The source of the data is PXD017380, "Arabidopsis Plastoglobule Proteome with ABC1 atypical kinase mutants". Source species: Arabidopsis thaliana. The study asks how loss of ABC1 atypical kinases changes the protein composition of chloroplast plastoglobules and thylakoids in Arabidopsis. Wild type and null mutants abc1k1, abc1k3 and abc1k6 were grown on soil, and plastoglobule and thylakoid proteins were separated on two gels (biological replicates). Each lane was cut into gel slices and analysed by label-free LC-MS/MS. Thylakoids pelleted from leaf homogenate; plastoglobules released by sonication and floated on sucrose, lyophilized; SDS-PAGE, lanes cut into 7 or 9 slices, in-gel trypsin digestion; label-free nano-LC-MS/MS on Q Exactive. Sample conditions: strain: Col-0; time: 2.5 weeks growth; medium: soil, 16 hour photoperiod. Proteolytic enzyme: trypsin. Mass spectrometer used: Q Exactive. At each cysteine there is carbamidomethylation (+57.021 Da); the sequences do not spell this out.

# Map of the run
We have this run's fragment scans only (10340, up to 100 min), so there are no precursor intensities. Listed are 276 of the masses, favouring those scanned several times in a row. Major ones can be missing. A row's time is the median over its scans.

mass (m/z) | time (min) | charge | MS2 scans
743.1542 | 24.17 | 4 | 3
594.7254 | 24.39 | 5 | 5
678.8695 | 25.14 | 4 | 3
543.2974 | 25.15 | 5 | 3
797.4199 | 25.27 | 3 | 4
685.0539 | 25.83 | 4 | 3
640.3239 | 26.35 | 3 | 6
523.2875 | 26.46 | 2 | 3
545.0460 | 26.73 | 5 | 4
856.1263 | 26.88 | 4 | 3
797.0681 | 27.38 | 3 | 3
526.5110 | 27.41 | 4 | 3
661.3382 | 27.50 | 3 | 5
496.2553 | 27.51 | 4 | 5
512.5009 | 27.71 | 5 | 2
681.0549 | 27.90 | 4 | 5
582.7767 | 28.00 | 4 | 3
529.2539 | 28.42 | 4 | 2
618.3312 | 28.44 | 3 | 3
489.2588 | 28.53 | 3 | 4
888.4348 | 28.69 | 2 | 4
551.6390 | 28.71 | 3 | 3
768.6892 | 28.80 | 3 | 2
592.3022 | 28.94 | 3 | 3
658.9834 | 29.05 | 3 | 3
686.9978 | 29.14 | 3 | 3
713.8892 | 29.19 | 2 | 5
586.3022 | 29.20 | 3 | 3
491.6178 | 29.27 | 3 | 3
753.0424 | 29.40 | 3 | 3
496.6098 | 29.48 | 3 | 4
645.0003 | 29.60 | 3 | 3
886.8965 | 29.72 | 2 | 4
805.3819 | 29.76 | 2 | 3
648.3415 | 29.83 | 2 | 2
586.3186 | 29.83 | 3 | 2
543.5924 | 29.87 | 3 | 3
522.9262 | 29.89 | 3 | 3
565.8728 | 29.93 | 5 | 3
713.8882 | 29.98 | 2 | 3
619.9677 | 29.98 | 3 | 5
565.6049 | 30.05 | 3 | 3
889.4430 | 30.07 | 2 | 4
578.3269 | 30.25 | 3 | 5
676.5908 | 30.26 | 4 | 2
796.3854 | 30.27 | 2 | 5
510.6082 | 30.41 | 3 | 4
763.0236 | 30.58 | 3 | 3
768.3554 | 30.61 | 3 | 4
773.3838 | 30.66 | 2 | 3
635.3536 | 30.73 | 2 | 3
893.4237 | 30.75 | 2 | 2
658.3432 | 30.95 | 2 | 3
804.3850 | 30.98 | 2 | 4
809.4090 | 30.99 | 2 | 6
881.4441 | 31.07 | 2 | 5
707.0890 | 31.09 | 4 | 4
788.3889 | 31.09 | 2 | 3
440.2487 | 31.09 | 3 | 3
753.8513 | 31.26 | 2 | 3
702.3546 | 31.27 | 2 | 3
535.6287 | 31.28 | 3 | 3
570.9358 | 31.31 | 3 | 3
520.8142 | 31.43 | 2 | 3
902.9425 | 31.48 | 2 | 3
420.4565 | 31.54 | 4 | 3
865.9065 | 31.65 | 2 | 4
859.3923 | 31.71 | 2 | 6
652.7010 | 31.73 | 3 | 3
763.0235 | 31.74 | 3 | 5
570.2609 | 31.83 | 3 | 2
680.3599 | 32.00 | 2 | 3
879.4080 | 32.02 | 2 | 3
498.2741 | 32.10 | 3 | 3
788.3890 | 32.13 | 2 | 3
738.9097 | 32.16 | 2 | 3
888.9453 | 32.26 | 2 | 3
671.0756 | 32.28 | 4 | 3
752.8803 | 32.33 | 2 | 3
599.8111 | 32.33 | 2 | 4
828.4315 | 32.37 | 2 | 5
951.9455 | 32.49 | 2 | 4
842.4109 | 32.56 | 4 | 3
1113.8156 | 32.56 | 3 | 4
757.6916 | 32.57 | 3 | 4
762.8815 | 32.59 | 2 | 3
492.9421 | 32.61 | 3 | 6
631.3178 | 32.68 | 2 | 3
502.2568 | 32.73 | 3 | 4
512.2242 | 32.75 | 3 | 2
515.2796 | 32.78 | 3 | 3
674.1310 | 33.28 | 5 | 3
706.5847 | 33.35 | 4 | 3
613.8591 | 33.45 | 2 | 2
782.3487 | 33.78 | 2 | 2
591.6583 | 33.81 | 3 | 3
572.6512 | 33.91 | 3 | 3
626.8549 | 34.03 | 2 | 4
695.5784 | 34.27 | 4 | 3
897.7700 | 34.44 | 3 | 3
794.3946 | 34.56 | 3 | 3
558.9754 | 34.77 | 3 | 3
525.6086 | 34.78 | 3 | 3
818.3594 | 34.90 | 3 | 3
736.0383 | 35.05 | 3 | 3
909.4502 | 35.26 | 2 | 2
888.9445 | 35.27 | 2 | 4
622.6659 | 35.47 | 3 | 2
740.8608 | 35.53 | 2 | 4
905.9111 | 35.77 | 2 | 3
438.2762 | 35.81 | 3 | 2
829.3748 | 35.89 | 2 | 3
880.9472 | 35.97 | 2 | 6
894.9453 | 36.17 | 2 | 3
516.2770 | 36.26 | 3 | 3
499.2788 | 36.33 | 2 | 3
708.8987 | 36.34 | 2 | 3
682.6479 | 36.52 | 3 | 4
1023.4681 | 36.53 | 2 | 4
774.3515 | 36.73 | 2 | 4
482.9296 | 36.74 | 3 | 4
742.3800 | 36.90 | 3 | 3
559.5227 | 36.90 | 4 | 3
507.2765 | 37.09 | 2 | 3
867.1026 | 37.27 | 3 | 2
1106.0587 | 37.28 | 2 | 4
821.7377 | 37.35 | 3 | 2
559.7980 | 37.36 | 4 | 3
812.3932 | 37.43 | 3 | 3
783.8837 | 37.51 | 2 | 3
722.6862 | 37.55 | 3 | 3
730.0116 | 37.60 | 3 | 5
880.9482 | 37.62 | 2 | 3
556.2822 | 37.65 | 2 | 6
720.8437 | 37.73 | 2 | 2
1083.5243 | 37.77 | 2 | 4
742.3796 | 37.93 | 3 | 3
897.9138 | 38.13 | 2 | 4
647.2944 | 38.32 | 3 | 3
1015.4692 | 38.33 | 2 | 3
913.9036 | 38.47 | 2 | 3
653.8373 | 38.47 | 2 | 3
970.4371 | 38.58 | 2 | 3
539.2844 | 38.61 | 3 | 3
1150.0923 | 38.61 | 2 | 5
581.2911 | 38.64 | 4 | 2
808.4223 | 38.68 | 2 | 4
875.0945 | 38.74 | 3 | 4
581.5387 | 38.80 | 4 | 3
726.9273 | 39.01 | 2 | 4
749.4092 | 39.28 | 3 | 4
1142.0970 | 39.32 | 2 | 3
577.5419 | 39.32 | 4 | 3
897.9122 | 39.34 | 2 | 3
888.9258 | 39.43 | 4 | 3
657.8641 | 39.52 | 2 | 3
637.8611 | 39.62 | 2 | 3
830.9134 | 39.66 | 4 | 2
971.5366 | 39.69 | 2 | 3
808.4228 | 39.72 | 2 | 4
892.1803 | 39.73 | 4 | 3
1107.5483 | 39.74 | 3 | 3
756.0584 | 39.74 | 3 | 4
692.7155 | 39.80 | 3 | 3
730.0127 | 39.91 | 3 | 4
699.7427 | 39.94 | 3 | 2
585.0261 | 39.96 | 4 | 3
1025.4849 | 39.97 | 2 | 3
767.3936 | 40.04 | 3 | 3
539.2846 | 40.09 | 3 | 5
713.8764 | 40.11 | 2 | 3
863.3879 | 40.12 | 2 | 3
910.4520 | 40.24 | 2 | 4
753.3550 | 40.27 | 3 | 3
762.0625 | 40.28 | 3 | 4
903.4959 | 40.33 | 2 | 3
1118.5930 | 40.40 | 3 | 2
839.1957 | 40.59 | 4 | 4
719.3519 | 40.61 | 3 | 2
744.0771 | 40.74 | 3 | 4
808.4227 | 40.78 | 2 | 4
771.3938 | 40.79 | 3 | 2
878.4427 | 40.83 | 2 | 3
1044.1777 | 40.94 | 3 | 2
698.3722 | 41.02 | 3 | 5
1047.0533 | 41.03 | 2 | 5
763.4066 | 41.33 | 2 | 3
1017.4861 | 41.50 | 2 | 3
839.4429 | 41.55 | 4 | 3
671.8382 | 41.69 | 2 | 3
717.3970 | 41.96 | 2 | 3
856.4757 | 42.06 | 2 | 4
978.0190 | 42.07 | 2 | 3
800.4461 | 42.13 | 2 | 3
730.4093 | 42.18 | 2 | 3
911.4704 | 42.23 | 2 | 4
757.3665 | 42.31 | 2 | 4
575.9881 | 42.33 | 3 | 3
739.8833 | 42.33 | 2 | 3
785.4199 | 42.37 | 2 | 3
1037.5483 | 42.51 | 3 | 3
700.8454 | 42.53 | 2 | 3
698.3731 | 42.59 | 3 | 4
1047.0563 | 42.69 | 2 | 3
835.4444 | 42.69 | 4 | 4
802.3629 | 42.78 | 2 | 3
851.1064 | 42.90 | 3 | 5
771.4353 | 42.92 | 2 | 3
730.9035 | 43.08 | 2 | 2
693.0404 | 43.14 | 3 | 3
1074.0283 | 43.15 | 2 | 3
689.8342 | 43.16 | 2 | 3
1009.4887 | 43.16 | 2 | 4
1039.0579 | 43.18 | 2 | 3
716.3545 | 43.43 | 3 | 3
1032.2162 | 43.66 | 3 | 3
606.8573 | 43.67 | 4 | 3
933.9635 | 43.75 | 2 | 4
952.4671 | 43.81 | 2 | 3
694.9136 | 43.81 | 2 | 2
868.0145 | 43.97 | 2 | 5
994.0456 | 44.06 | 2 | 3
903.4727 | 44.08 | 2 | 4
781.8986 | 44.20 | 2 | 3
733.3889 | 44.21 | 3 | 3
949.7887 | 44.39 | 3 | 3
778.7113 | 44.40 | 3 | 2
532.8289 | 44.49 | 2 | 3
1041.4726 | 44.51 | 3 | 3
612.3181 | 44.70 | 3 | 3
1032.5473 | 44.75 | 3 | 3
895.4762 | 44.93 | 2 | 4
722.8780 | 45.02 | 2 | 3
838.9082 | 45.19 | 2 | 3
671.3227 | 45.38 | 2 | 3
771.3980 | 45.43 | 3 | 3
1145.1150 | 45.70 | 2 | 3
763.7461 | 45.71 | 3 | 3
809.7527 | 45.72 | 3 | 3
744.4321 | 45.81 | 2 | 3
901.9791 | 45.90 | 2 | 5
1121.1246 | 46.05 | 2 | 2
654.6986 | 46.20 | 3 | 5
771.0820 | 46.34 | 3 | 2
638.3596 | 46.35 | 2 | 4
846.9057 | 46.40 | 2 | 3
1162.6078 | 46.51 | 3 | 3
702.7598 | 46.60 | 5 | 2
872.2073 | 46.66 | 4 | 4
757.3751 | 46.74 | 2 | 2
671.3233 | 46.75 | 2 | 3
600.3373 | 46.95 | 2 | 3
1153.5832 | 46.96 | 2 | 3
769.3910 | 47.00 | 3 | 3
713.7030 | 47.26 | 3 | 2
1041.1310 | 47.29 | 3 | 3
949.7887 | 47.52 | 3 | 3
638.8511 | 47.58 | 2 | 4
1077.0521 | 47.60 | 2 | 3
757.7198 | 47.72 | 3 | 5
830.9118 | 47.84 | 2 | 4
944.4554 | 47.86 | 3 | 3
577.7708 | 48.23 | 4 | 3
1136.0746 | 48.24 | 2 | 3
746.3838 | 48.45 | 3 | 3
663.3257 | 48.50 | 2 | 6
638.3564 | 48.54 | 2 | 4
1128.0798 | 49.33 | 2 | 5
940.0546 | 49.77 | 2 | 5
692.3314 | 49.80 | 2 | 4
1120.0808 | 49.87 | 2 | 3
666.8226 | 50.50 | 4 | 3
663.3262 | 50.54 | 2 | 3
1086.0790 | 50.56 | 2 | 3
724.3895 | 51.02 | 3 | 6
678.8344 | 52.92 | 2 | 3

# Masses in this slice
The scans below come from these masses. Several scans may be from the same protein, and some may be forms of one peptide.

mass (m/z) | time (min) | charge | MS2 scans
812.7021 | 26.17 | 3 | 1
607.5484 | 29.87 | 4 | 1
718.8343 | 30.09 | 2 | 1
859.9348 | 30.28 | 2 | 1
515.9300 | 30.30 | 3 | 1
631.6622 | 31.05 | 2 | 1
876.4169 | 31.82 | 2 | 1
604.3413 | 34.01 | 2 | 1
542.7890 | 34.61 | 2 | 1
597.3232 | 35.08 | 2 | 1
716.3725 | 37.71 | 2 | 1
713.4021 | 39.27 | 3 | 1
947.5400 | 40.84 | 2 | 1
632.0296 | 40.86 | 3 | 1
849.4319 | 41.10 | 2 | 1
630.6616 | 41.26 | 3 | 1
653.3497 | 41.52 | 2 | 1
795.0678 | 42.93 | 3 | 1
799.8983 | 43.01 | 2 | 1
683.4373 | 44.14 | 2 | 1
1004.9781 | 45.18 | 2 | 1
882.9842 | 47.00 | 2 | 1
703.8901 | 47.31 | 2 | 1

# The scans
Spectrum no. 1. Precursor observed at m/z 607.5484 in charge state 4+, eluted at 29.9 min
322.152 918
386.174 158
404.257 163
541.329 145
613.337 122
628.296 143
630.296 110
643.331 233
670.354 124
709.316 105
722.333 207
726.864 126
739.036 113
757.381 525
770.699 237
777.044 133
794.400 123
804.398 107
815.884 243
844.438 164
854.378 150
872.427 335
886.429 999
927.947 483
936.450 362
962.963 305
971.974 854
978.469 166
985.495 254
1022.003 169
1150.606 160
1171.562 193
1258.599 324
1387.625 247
Marked peaks:
m/z 386.174: b4+
m/z 404.257: y4+
m/z 670.354: y6+
m/z 757.381: y7+
m/z 815.884: y15++
m/z 872.427: y16++
m/z 886.429: y8+
m/z 927.947: y17-NH3++
m/z 936.450: y17++
m/z 962.963: y18-H2O++
m/z 971.974: y18++
m/z 985.495: y9+
m/z 1171.562: y11+
m/z 1258.599: y12+
m/z 1387.625: y13+
Possible identities:
* VDGNVAQLDKESGEVESEHSGLK 0.99

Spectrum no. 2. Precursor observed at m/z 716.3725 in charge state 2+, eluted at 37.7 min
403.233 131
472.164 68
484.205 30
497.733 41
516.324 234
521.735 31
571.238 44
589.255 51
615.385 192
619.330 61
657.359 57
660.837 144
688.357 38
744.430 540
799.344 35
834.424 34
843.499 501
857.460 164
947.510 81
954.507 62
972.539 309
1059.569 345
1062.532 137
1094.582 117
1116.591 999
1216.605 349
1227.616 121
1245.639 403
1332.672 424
Marked peaks:
m/z 403.233: y3+
m/z 516.324: y4+
m/z 571.238: b6-H2O+
m/z 589.255: b6+
m/z 615.385: y5+
m/z 744.430: y6+
m/z 799.344: b8-H2O+
m/z 843.499: y7+
m/z 972.539: y8+
m/z 1059.569: y9+
m/z 1116.591: y10+
m/z 1227.616: y11-H2O+
m/z 1245.639: y11+
m/z 1332.672: y12+
Possible identities:
* VSEGSEVEVLLDR 0.99

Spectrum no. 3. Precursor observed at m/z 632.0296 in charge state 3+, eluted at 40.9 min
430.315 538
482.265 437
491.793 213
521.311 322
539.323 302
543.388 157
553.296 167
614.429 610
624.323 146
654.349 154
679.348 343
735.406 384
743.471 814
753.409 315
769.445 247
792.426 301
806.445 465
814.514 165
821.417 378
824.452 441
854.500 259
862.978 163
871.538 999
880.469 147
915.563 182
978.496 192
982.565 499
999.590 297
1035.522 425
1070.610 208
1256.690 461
Marked peaks:
m/z 482.265: int. PVAVD
m/z 491.793: y9-NH3++
m/z 521.311: b6-H2O+
m/z 539.323: b6+
m/z 543.388: y5+
m/z 614.429: y6+
m/z 735.406: b8-H2O+
m/z 743.471: y7+
m/z 753.409: b8+
m/z 806.445: b9-H2O+
m/z 824.452: b9+
m/z 854.500: y8-NH3+
m/z 871.538: y8+
m/z 982.565: y9-NH3+
m/z 999.590: y9+
m/z 1070.610: y10+
m/z 1256.690: y12+
Possible identities:
* VATPVAVDAAQQEAIAVLK 0.99

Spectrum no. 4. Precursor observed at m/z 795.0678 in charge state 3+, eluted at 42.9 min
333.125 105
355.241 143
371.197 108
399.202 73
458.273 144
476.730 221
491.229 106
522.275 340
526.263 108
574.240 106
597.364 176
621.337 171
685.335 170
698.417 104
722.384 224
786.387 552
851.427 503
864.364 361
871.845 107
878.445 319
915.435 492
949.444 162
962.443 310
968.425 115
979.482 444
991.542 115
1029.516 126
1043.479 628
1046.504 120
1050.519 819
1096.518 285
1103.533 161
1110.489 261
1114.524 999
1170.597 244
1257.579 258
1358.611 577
Marked peaks:
m/z 355.241: b3+
m/z 371.197: int. IQE
m/z 458.273: y4-CH4SO+
m/z 522.275: y4+
m/z 597.364: b5+
m/z 621.337: y5-CH4SO+
m/z 685.335: y5+
m/z 698.417: b6+
m/z 722.384: y6-CH4SO+
m/z 786.387: y6+
m/z 851.427: y7-CH4SO+
m/z 915.435: y7+
m/z 1043.479: y8+
m/z 1096.518: y9-H2O+
m/z 1114.524: y9+
m/z 1170.597: b11+
Possible identities:
* LIQEITASANEVAQETYSLM(ox)R 0.99

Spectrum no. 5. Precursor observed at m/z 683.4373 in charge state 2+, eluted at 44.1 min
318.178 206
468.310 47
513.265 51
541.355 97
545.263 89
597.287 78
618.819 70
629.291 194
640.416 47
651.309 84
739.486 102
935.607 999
Marked peaks:
m/z 318.178: b3+
m/z 468.310: y9++
m/z 541.355: y5+
m/z 640.416: y6+
m/z 739.486: y7+
m/z 935.607: y9+
Possible identities:
* FGIIPVVVPVGIR 0.90

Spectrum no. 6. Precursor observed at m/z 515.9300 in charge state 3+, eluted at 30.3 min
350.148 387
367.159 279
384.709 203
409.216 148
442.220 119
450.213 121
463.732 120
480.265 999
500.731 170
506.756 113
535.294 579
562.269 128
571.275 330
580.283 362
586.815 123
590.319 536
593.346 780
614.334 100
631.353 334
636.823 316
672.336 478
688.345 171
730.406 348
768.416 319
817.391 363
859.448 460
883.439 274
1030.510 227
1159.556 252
Marked peaks:
m/z 384.709: y7++
m/z 442.220: y8++
m/z 506.756: y9-H2O++
m/z 571.275: y10-H2O++
m/z 580.283: y10++
m/z 614.334: y6-NH3+
m/z 631.353: y6+
m/z 636.823: y11++
m/z 672.336: y12++
m/z 768.416: y7+
m/z 883.439: y8+
m/z 1030.510: y9+
m/z 1159.556: y10+
Possible identities:
* TTAIEFDHNTIAGR 0.99

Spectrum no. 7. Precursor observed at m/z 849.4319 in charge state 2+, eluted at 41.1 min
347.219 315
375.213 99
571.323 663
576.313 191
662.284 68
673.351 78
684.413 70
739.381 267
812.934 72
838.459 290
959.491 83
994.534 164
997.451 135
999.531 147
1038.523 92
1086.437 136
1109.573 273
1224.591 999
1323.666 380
Marked peaks:
m/z 576.313: y5+
m/z 739.381: y6+
m/z 838.459: y7+
m/z 959.491: b10+
m/z 994.534: y9+
m/z 1109.573: y10+
m/z 1224.591: y11+
m/z 1323.666: y12+
Possible identities:
* LGGFVDDGVVYGQLMK 0.90

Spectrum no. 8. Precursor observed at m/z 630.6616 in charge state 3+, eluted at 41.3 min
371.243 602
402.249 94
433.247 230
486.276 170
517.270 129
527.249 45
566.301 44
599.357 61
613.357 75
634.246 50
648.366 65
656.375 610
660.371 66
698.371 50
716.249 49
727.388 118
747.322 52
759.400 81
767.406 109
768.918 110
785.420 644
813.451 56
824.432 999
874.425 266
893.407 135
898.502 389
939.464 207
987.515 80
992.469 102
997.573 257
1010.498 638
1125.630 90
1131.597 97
Marked peaks:
m/z 371.243: y3+
m/z 486.276: y4+
m/z 599.357: y5+
m/z 634.246: b6-H2O+
m/z 656.375: y6+
m/z 767.406: y7-H2O+
m/z 785.420: y7+
m/z 893.407: b8+
m/z 898.502: y8+
m/z 992.469: b9+
m/z 997.573: y9+
m/z 1125.630: y10+
Possible identities:
* GYSSEQIQVLEGLDPVR 0.99
Further peaks fit a co-eluting peptide: SKAPCIVFIDEIDAVGR [z=3] - y4+ 402.249, y7+ 759.400, y9+ 987.515, b10+ 1131.597

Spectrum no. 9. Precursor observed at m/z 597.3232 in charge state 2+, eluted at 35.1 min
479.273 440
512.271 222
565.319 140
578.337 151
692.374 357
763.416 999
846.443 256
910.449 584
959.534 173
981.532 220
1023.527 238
Marked peaks:
m/z 512.271: y9++
m/z 578.337: y5+
m/z 692.374: y6+
m/z 763.416: y7+
m/z 910.449: y8+
m/z 959.534: y9-CH4SO+
m/z 1023.527: y9+
Possible identities:
* GILM(ox)ANVFQGK 0.99

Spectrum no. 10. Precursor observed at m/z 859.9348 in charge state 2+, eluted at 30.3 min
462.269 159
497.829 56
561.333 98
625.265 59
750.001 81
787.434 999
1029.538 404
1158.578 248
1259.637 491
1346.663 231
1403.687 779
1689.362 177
Marked peaks:
m/z 462.269: y4+
m/z 561.333: y5+
m/z 787.434: y7+
m/z 1029.538: y9+
m/z 1158.578: y10+
m/z 1259.637: y11+
m/z 1346.663: y12+
m/z 1403.687: y13+
Possible identities:
* TTLGSTENQPEVSISR 0.99

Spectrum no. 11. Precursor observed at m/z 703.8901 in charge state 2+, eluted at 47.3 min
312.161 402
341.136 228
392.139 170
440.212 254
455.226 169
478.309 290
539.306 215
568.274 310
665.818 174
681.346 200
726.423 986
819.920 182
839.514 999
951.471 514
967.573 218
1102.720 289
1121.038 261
Marked peaks:
m/z 312.161: b3+
m/z 440.212: b4+
m/z 478.309: y4+
m/z 539.306: y9-H2O++
m/z 568.274: b5+
m/z 681.346: b6+
m/z 726.423: y6+
m/z 839.514: y7+
m/z 967.573: y8+
Possible identities:
* (pyro)-QVTQQIFTFALK 0.90

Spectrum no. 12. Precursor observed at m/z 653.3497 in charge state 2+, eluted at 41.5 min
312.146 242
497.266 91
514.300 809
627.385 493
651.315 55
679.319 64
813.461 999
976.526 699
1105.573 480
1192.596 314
Marked peaks:
m/z 497.266: y4-NH3+
m/z 514.300: y4+
m/z 627.385: y5+
m/z 651.315: a5+
m/z 679.319: b5+
m/z 813.461: y6+
m/z 976.526: y7+
m/z 1105.573: y8+
m/z 1192.596: y9+
Possible identities:
* LSEYWLPELR 0.99

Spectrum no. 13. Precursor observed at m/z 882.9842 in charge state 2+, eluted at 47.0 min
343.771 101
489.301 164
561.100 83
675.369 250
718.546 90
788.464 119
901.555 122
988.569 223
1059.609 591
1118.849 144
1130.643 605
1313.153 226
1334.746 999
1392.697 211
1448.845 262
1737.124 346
Marked peaks:
m/z 489.301: y5+
m/z 675.369: y7+
m/z 788.464: y8+
m/z 988.569: y10+
m/z 1059.609: y11+
m/z 1130.643: y12+
m/z 1334.746: y14+
Possible identities:
* VAM(ox)IGFAASLLGEALTGK 0.90

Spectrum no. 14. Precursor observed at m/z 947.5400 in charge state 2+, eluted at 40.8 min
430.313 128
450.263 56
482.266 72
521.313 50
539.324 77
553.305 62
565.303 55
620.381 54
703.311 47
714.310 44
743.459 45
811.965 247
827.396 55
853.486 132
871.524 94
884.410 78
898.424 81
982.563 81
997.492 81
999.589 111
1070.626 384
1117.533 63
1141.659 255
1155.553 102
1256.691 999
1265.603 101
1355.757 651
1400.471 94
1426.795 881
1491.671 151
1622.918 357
Same neutral mass as scan 3, at another charge and at about the same time. The peaks in common include that scan's b6+, y8+, y9+, y10+ and y12+.
Marked peaks:
m/z 482.266: int. PVAVD
m/z 521.313: b6-H2O+
m/z 539.324: b6+
m/z 620.381: b7-H2O+
m/z 811.965: y16++
m/z 853.486: y17-H2O++
m/z 871.524: y8+
m/z 982.563: y9-NH3+
m/z 999.589: y9+
m/z 1070.626: y10+
m/z 1141.659: y11+
m/z 1256.691: y12+
m/z 1355.757: y13+
m/z 1426.795: y14+
m/z 1622.918: y16+
Possible identities:
* VATPVAVDAAQQEAIAVLK 0.99

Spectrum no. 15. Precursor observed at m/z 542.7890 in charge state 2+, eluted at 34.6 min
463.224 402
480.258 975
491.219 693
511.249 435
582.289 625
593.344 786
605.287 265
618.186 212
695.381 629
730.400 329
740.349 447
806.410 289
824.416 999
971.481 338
Marked peaks:
m/z 511.249: y4+
m/z 582.289: y5+
m/z 695.381: y6+
m/z 806.410: y7-H2O+
m/z 824.416: y7+
m/z 971.481: y8+
Possible identities:
* LFEIAYNSK 0.99

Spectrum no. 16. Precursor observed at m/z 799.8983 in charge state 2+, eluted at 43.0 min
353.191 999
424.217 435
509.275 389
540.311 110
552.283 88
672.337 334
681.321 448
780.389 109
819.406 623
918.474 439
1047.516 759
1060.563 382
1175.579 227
Marked peaks:
m/z 424.217: b4+
m/z 509.275: y4+
m/z 552.283: b5+
m/z 672.337: y5+
m/z 681.321: b6+
m/z 780.389: b7+
m/z 819.406: y6+
m/z 918.474: y7+
m/z 1047.516: y8+
m/z 1175.579: y9+
Possible identities:
* (pyro)-QLQAQEVFYYAQK 0.99

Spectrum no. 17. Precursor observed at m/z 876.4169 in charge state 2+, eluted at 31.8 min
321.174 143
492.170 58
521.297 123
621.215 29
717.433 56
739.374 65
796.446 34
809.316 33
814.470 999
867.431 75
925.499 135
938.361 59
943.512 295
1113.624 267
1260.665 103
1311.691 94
Marked peaks:
m/z 321.174: y3+
m/z 492.170: b4+
m/z 521.297: y5+
m/z 796.446: y8-H2O+
m/z 809.316: b7+
m/z 814.470: y8+
m/z 925.499: y9-H2O+
m/z 938.361: b8+
m/z 943.512: y9+
m/z 1113.624: y11+
m/z 1260.665: y12+
m/z 1311.691: y13-CH4SO+
Possible identities:
* M(ox)TQDM(ox)GIEPPVSISSK 0.90

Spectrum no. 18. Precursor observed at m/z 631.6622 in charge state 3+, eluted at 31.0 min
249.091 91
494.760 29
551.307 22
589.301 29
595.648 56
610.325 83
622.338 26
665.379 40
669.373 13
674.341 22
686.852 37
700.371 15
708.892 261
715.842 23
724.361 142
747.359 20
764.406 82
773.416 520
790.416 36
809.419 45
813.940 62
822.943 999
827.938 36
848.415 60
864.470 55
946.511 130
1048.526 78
Marked peaks:
m/z 249.091: b2+
m/z 610.325: parent-CH4SO+++
m/z 622.338: y5+
m/z 665.379: y11++
m/z 700.371: y12-NH3++
m/z 708.892: y12++
m/z 764.406: y13-H2O++
m/z 773.416: y13++
m/z 813.940: y14-H2O++
m/z 822.943: y14++
m/z 946.511: y8+
Possible identities:
* TM(ox)VESNLRPNLAVYNR 0.90

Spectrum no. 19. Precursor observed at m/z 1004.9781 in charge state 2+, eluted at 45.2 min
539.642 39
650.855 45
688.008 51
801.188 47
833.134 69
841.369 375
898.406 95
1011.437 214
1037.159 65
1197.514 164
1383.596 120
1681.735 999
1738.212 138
Marked peaks:
m/z 841.369: y15++
m/z 1011.437: y9+
m/z 1197.514: y10+
m/z 1383.596: y11+
m/z 1681.735: y15+
Possible identities:
* TILPGGSWWSFSDEVDGR 0.60
* something else 0.40

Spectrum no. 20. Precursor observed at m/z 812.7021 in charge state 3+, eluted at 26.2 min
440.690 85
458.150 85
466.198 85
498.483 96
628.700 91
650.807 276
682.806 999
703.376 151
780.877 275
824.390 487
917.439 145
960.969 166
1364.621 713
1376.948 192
Marked peaks:
m/z 682.806: y13++
m/z 703.376: y6+
m/z 780.877: y15++
m/z 824.390: y16++
m/z 917.439: y18++
m/z 960.969: y19++
m/z 1364.621: y13+
Possible identities:
* VDDGESSVSPVPSM(ox)SGADSESRPK 0.90

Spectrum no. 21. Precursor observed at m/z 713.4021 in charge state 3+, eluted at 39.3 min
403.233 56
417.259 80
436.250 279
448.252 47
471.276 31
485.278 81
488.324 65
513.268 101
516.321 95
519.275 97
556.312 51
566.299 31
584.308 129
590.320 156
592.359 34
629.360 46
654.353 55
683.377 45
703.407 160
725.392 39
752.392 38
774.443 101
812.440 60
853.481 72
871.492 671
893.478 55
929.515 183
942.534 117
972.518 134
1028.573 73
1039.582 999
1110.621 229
Marked peaks:
m/z 403.233: b4+
m/z 436.250: y9++
m/z 488.324: a5+
m/z 513.268: int. PTTGGV
m/z 516.321: b5+
m/z 519.275: y5+
m/z 590.320: y6+
m/z 703.407: y7+
m/z 774.443: y8+
m/z 853.481: y9-H2O+
m/z 871.492: y9+
m/z 929.515: b10+
m/z 942.534: y10+
m/z 1028.573: b11+
m/z 1039.582: y11+
m/z 1110.621: y12+
Possible identities:
* VFVGLPTTGGVAPAPAIAATEAK 0.99

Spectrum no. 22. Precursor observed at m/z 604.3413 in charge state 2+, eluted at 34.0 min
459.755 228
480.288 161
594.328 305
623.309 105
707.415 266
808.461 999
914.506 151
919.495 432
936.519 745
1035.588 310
Marked peaks:
m/z 459.755: y8-H2O++
m/z 480.288: y4+
m/z 594.328: y5+
m/z 707.415: y6+
m/z 808.461: y7+
m/z 919.495: y8-NH3+
m/z 936.519: y8+
m/z 1035.588: y9+
Possible identities:
* TAVQTINSFVK 0.99

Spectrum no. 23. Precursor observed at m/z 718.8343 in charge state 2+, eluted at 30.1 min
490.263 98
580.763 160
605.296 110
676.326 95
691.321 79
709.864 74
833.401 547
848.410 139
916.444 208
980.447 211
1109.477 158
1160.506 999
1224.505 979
Marked peaks:
m/z 490.263: y4+
m/z 605.296: y5+
m/z 833.401: y7+
m/z 916.444: y8-CH4SO+
m/z 980.447: y8+
m/z 1109.477: y9+
m/z 1160.506: y10-CH4SO+
m/z 1224.505: y10+
Possible identities:
* IVDEM(ox)LDDDTVR 0.99

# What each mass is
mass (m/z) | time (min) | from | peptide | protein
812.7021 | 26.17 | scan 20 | VDDGESSVSPVPSM(ox)SGADSESRPK | NTMC2T52
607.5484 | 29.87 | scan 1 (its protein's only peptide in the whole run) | VDGNVAQLDKESGEVESEHSGLK | CPSF73-I (rests on one peptide)
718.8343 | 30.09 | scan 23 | IVDEM(ox)LDDDTVR | EMB1796
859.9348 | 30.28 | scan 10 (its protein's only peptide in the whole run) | TTLGSTENQPEVSISR | CGLD27 (rests on one peptide)
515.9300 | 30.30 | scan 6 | TTAIEFDHNTIAGR | GYRBM
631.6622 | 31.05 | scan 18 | TM(ox)VESNLRPNLAVYNR | EMB1796
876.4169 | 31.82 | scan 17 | M(ox)TQDM(ox)GIEPPVSISSK | MIRO1
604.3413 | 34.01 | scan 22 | TAVQTINSFVK | ndhA
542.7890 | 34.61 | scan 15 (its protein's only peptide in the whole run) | LFEIAYNSK | LACS7 (rests on one peptide)
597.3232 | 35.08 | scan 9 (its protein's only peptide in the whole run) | GILM(ox)ANVFQGK | PHT2-1 (rests on one peptide)
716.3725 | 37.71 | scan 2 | VSEGSEVEVLLDR | EMB86
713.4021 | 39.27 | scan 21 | VFVGLPTTGGVAPAPAIAATEAK | MPT3
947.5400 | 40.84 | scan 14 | VATPVAVDAAQQEAIAVLK | SLH domain-containing protein (Q9LI75)
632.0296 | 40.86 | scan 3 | VATPVAVDAAQQEAIAVLK | SLH domain-containing protein (Q9LI75)
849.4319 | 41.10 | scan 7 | LGGFVDDGVVYGQLMK | EMB1796
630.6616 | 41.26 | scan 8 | GYSSEQIQVLEGLDPVR | GYRBM
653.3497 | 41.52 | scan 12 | LSEYWLPELR | MIRO1
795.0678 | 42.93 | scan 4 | LIQEITASANEVAQETYSLM(ox)R | ABCB26
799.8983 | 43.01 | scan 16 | (pyro)-QLQAQEVFYYAQK | MIRO1
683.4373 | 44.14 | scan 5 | FGIIPVVVPVGIR | NTMC2T52
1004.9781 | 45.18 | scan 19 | TILPGGSWWSFSDEVDGR (uncertain) | ABCB26, if the peptide is right
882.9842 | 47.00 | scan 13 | VAM(ox)IGFAASLLGEALTGK | PSBS
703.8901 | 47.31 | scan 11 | (pyro)-QVTQQIFTFALK | F15H11.2

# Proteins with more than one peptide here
- Scans 5 and 20: 2 peptides of Calcium-dependent lipid-binding (CaLB domain) family protein (NTMC2T52, B6ETT7). These scans cover residues 296-308 and 616-639 of its 693 residues.
- Scans 6 and 8: 2 peptides of DNA gyrase subunit B, mitochondrial (GYRBM, Q94BZ7). These scans cover residues 90-106 and 268-281 of its 732 residues.
- Scans 7, 18 and 23: 3 peptides of Pentatricopeptide repeat-containing protein At3g49240, mitochondrial (EMB1796, Q9M3A8). These scans cover residues 266-281, 445-460 and 511-522 of its 629 residues.
- Scans 12, 16 and 17: 3 peptides of Mitochondrial Rho GTPase 1 (MIRO1, Q8RXF8). These scans cover residues 106-115, 166-178 and 563-578 of its 648 residues.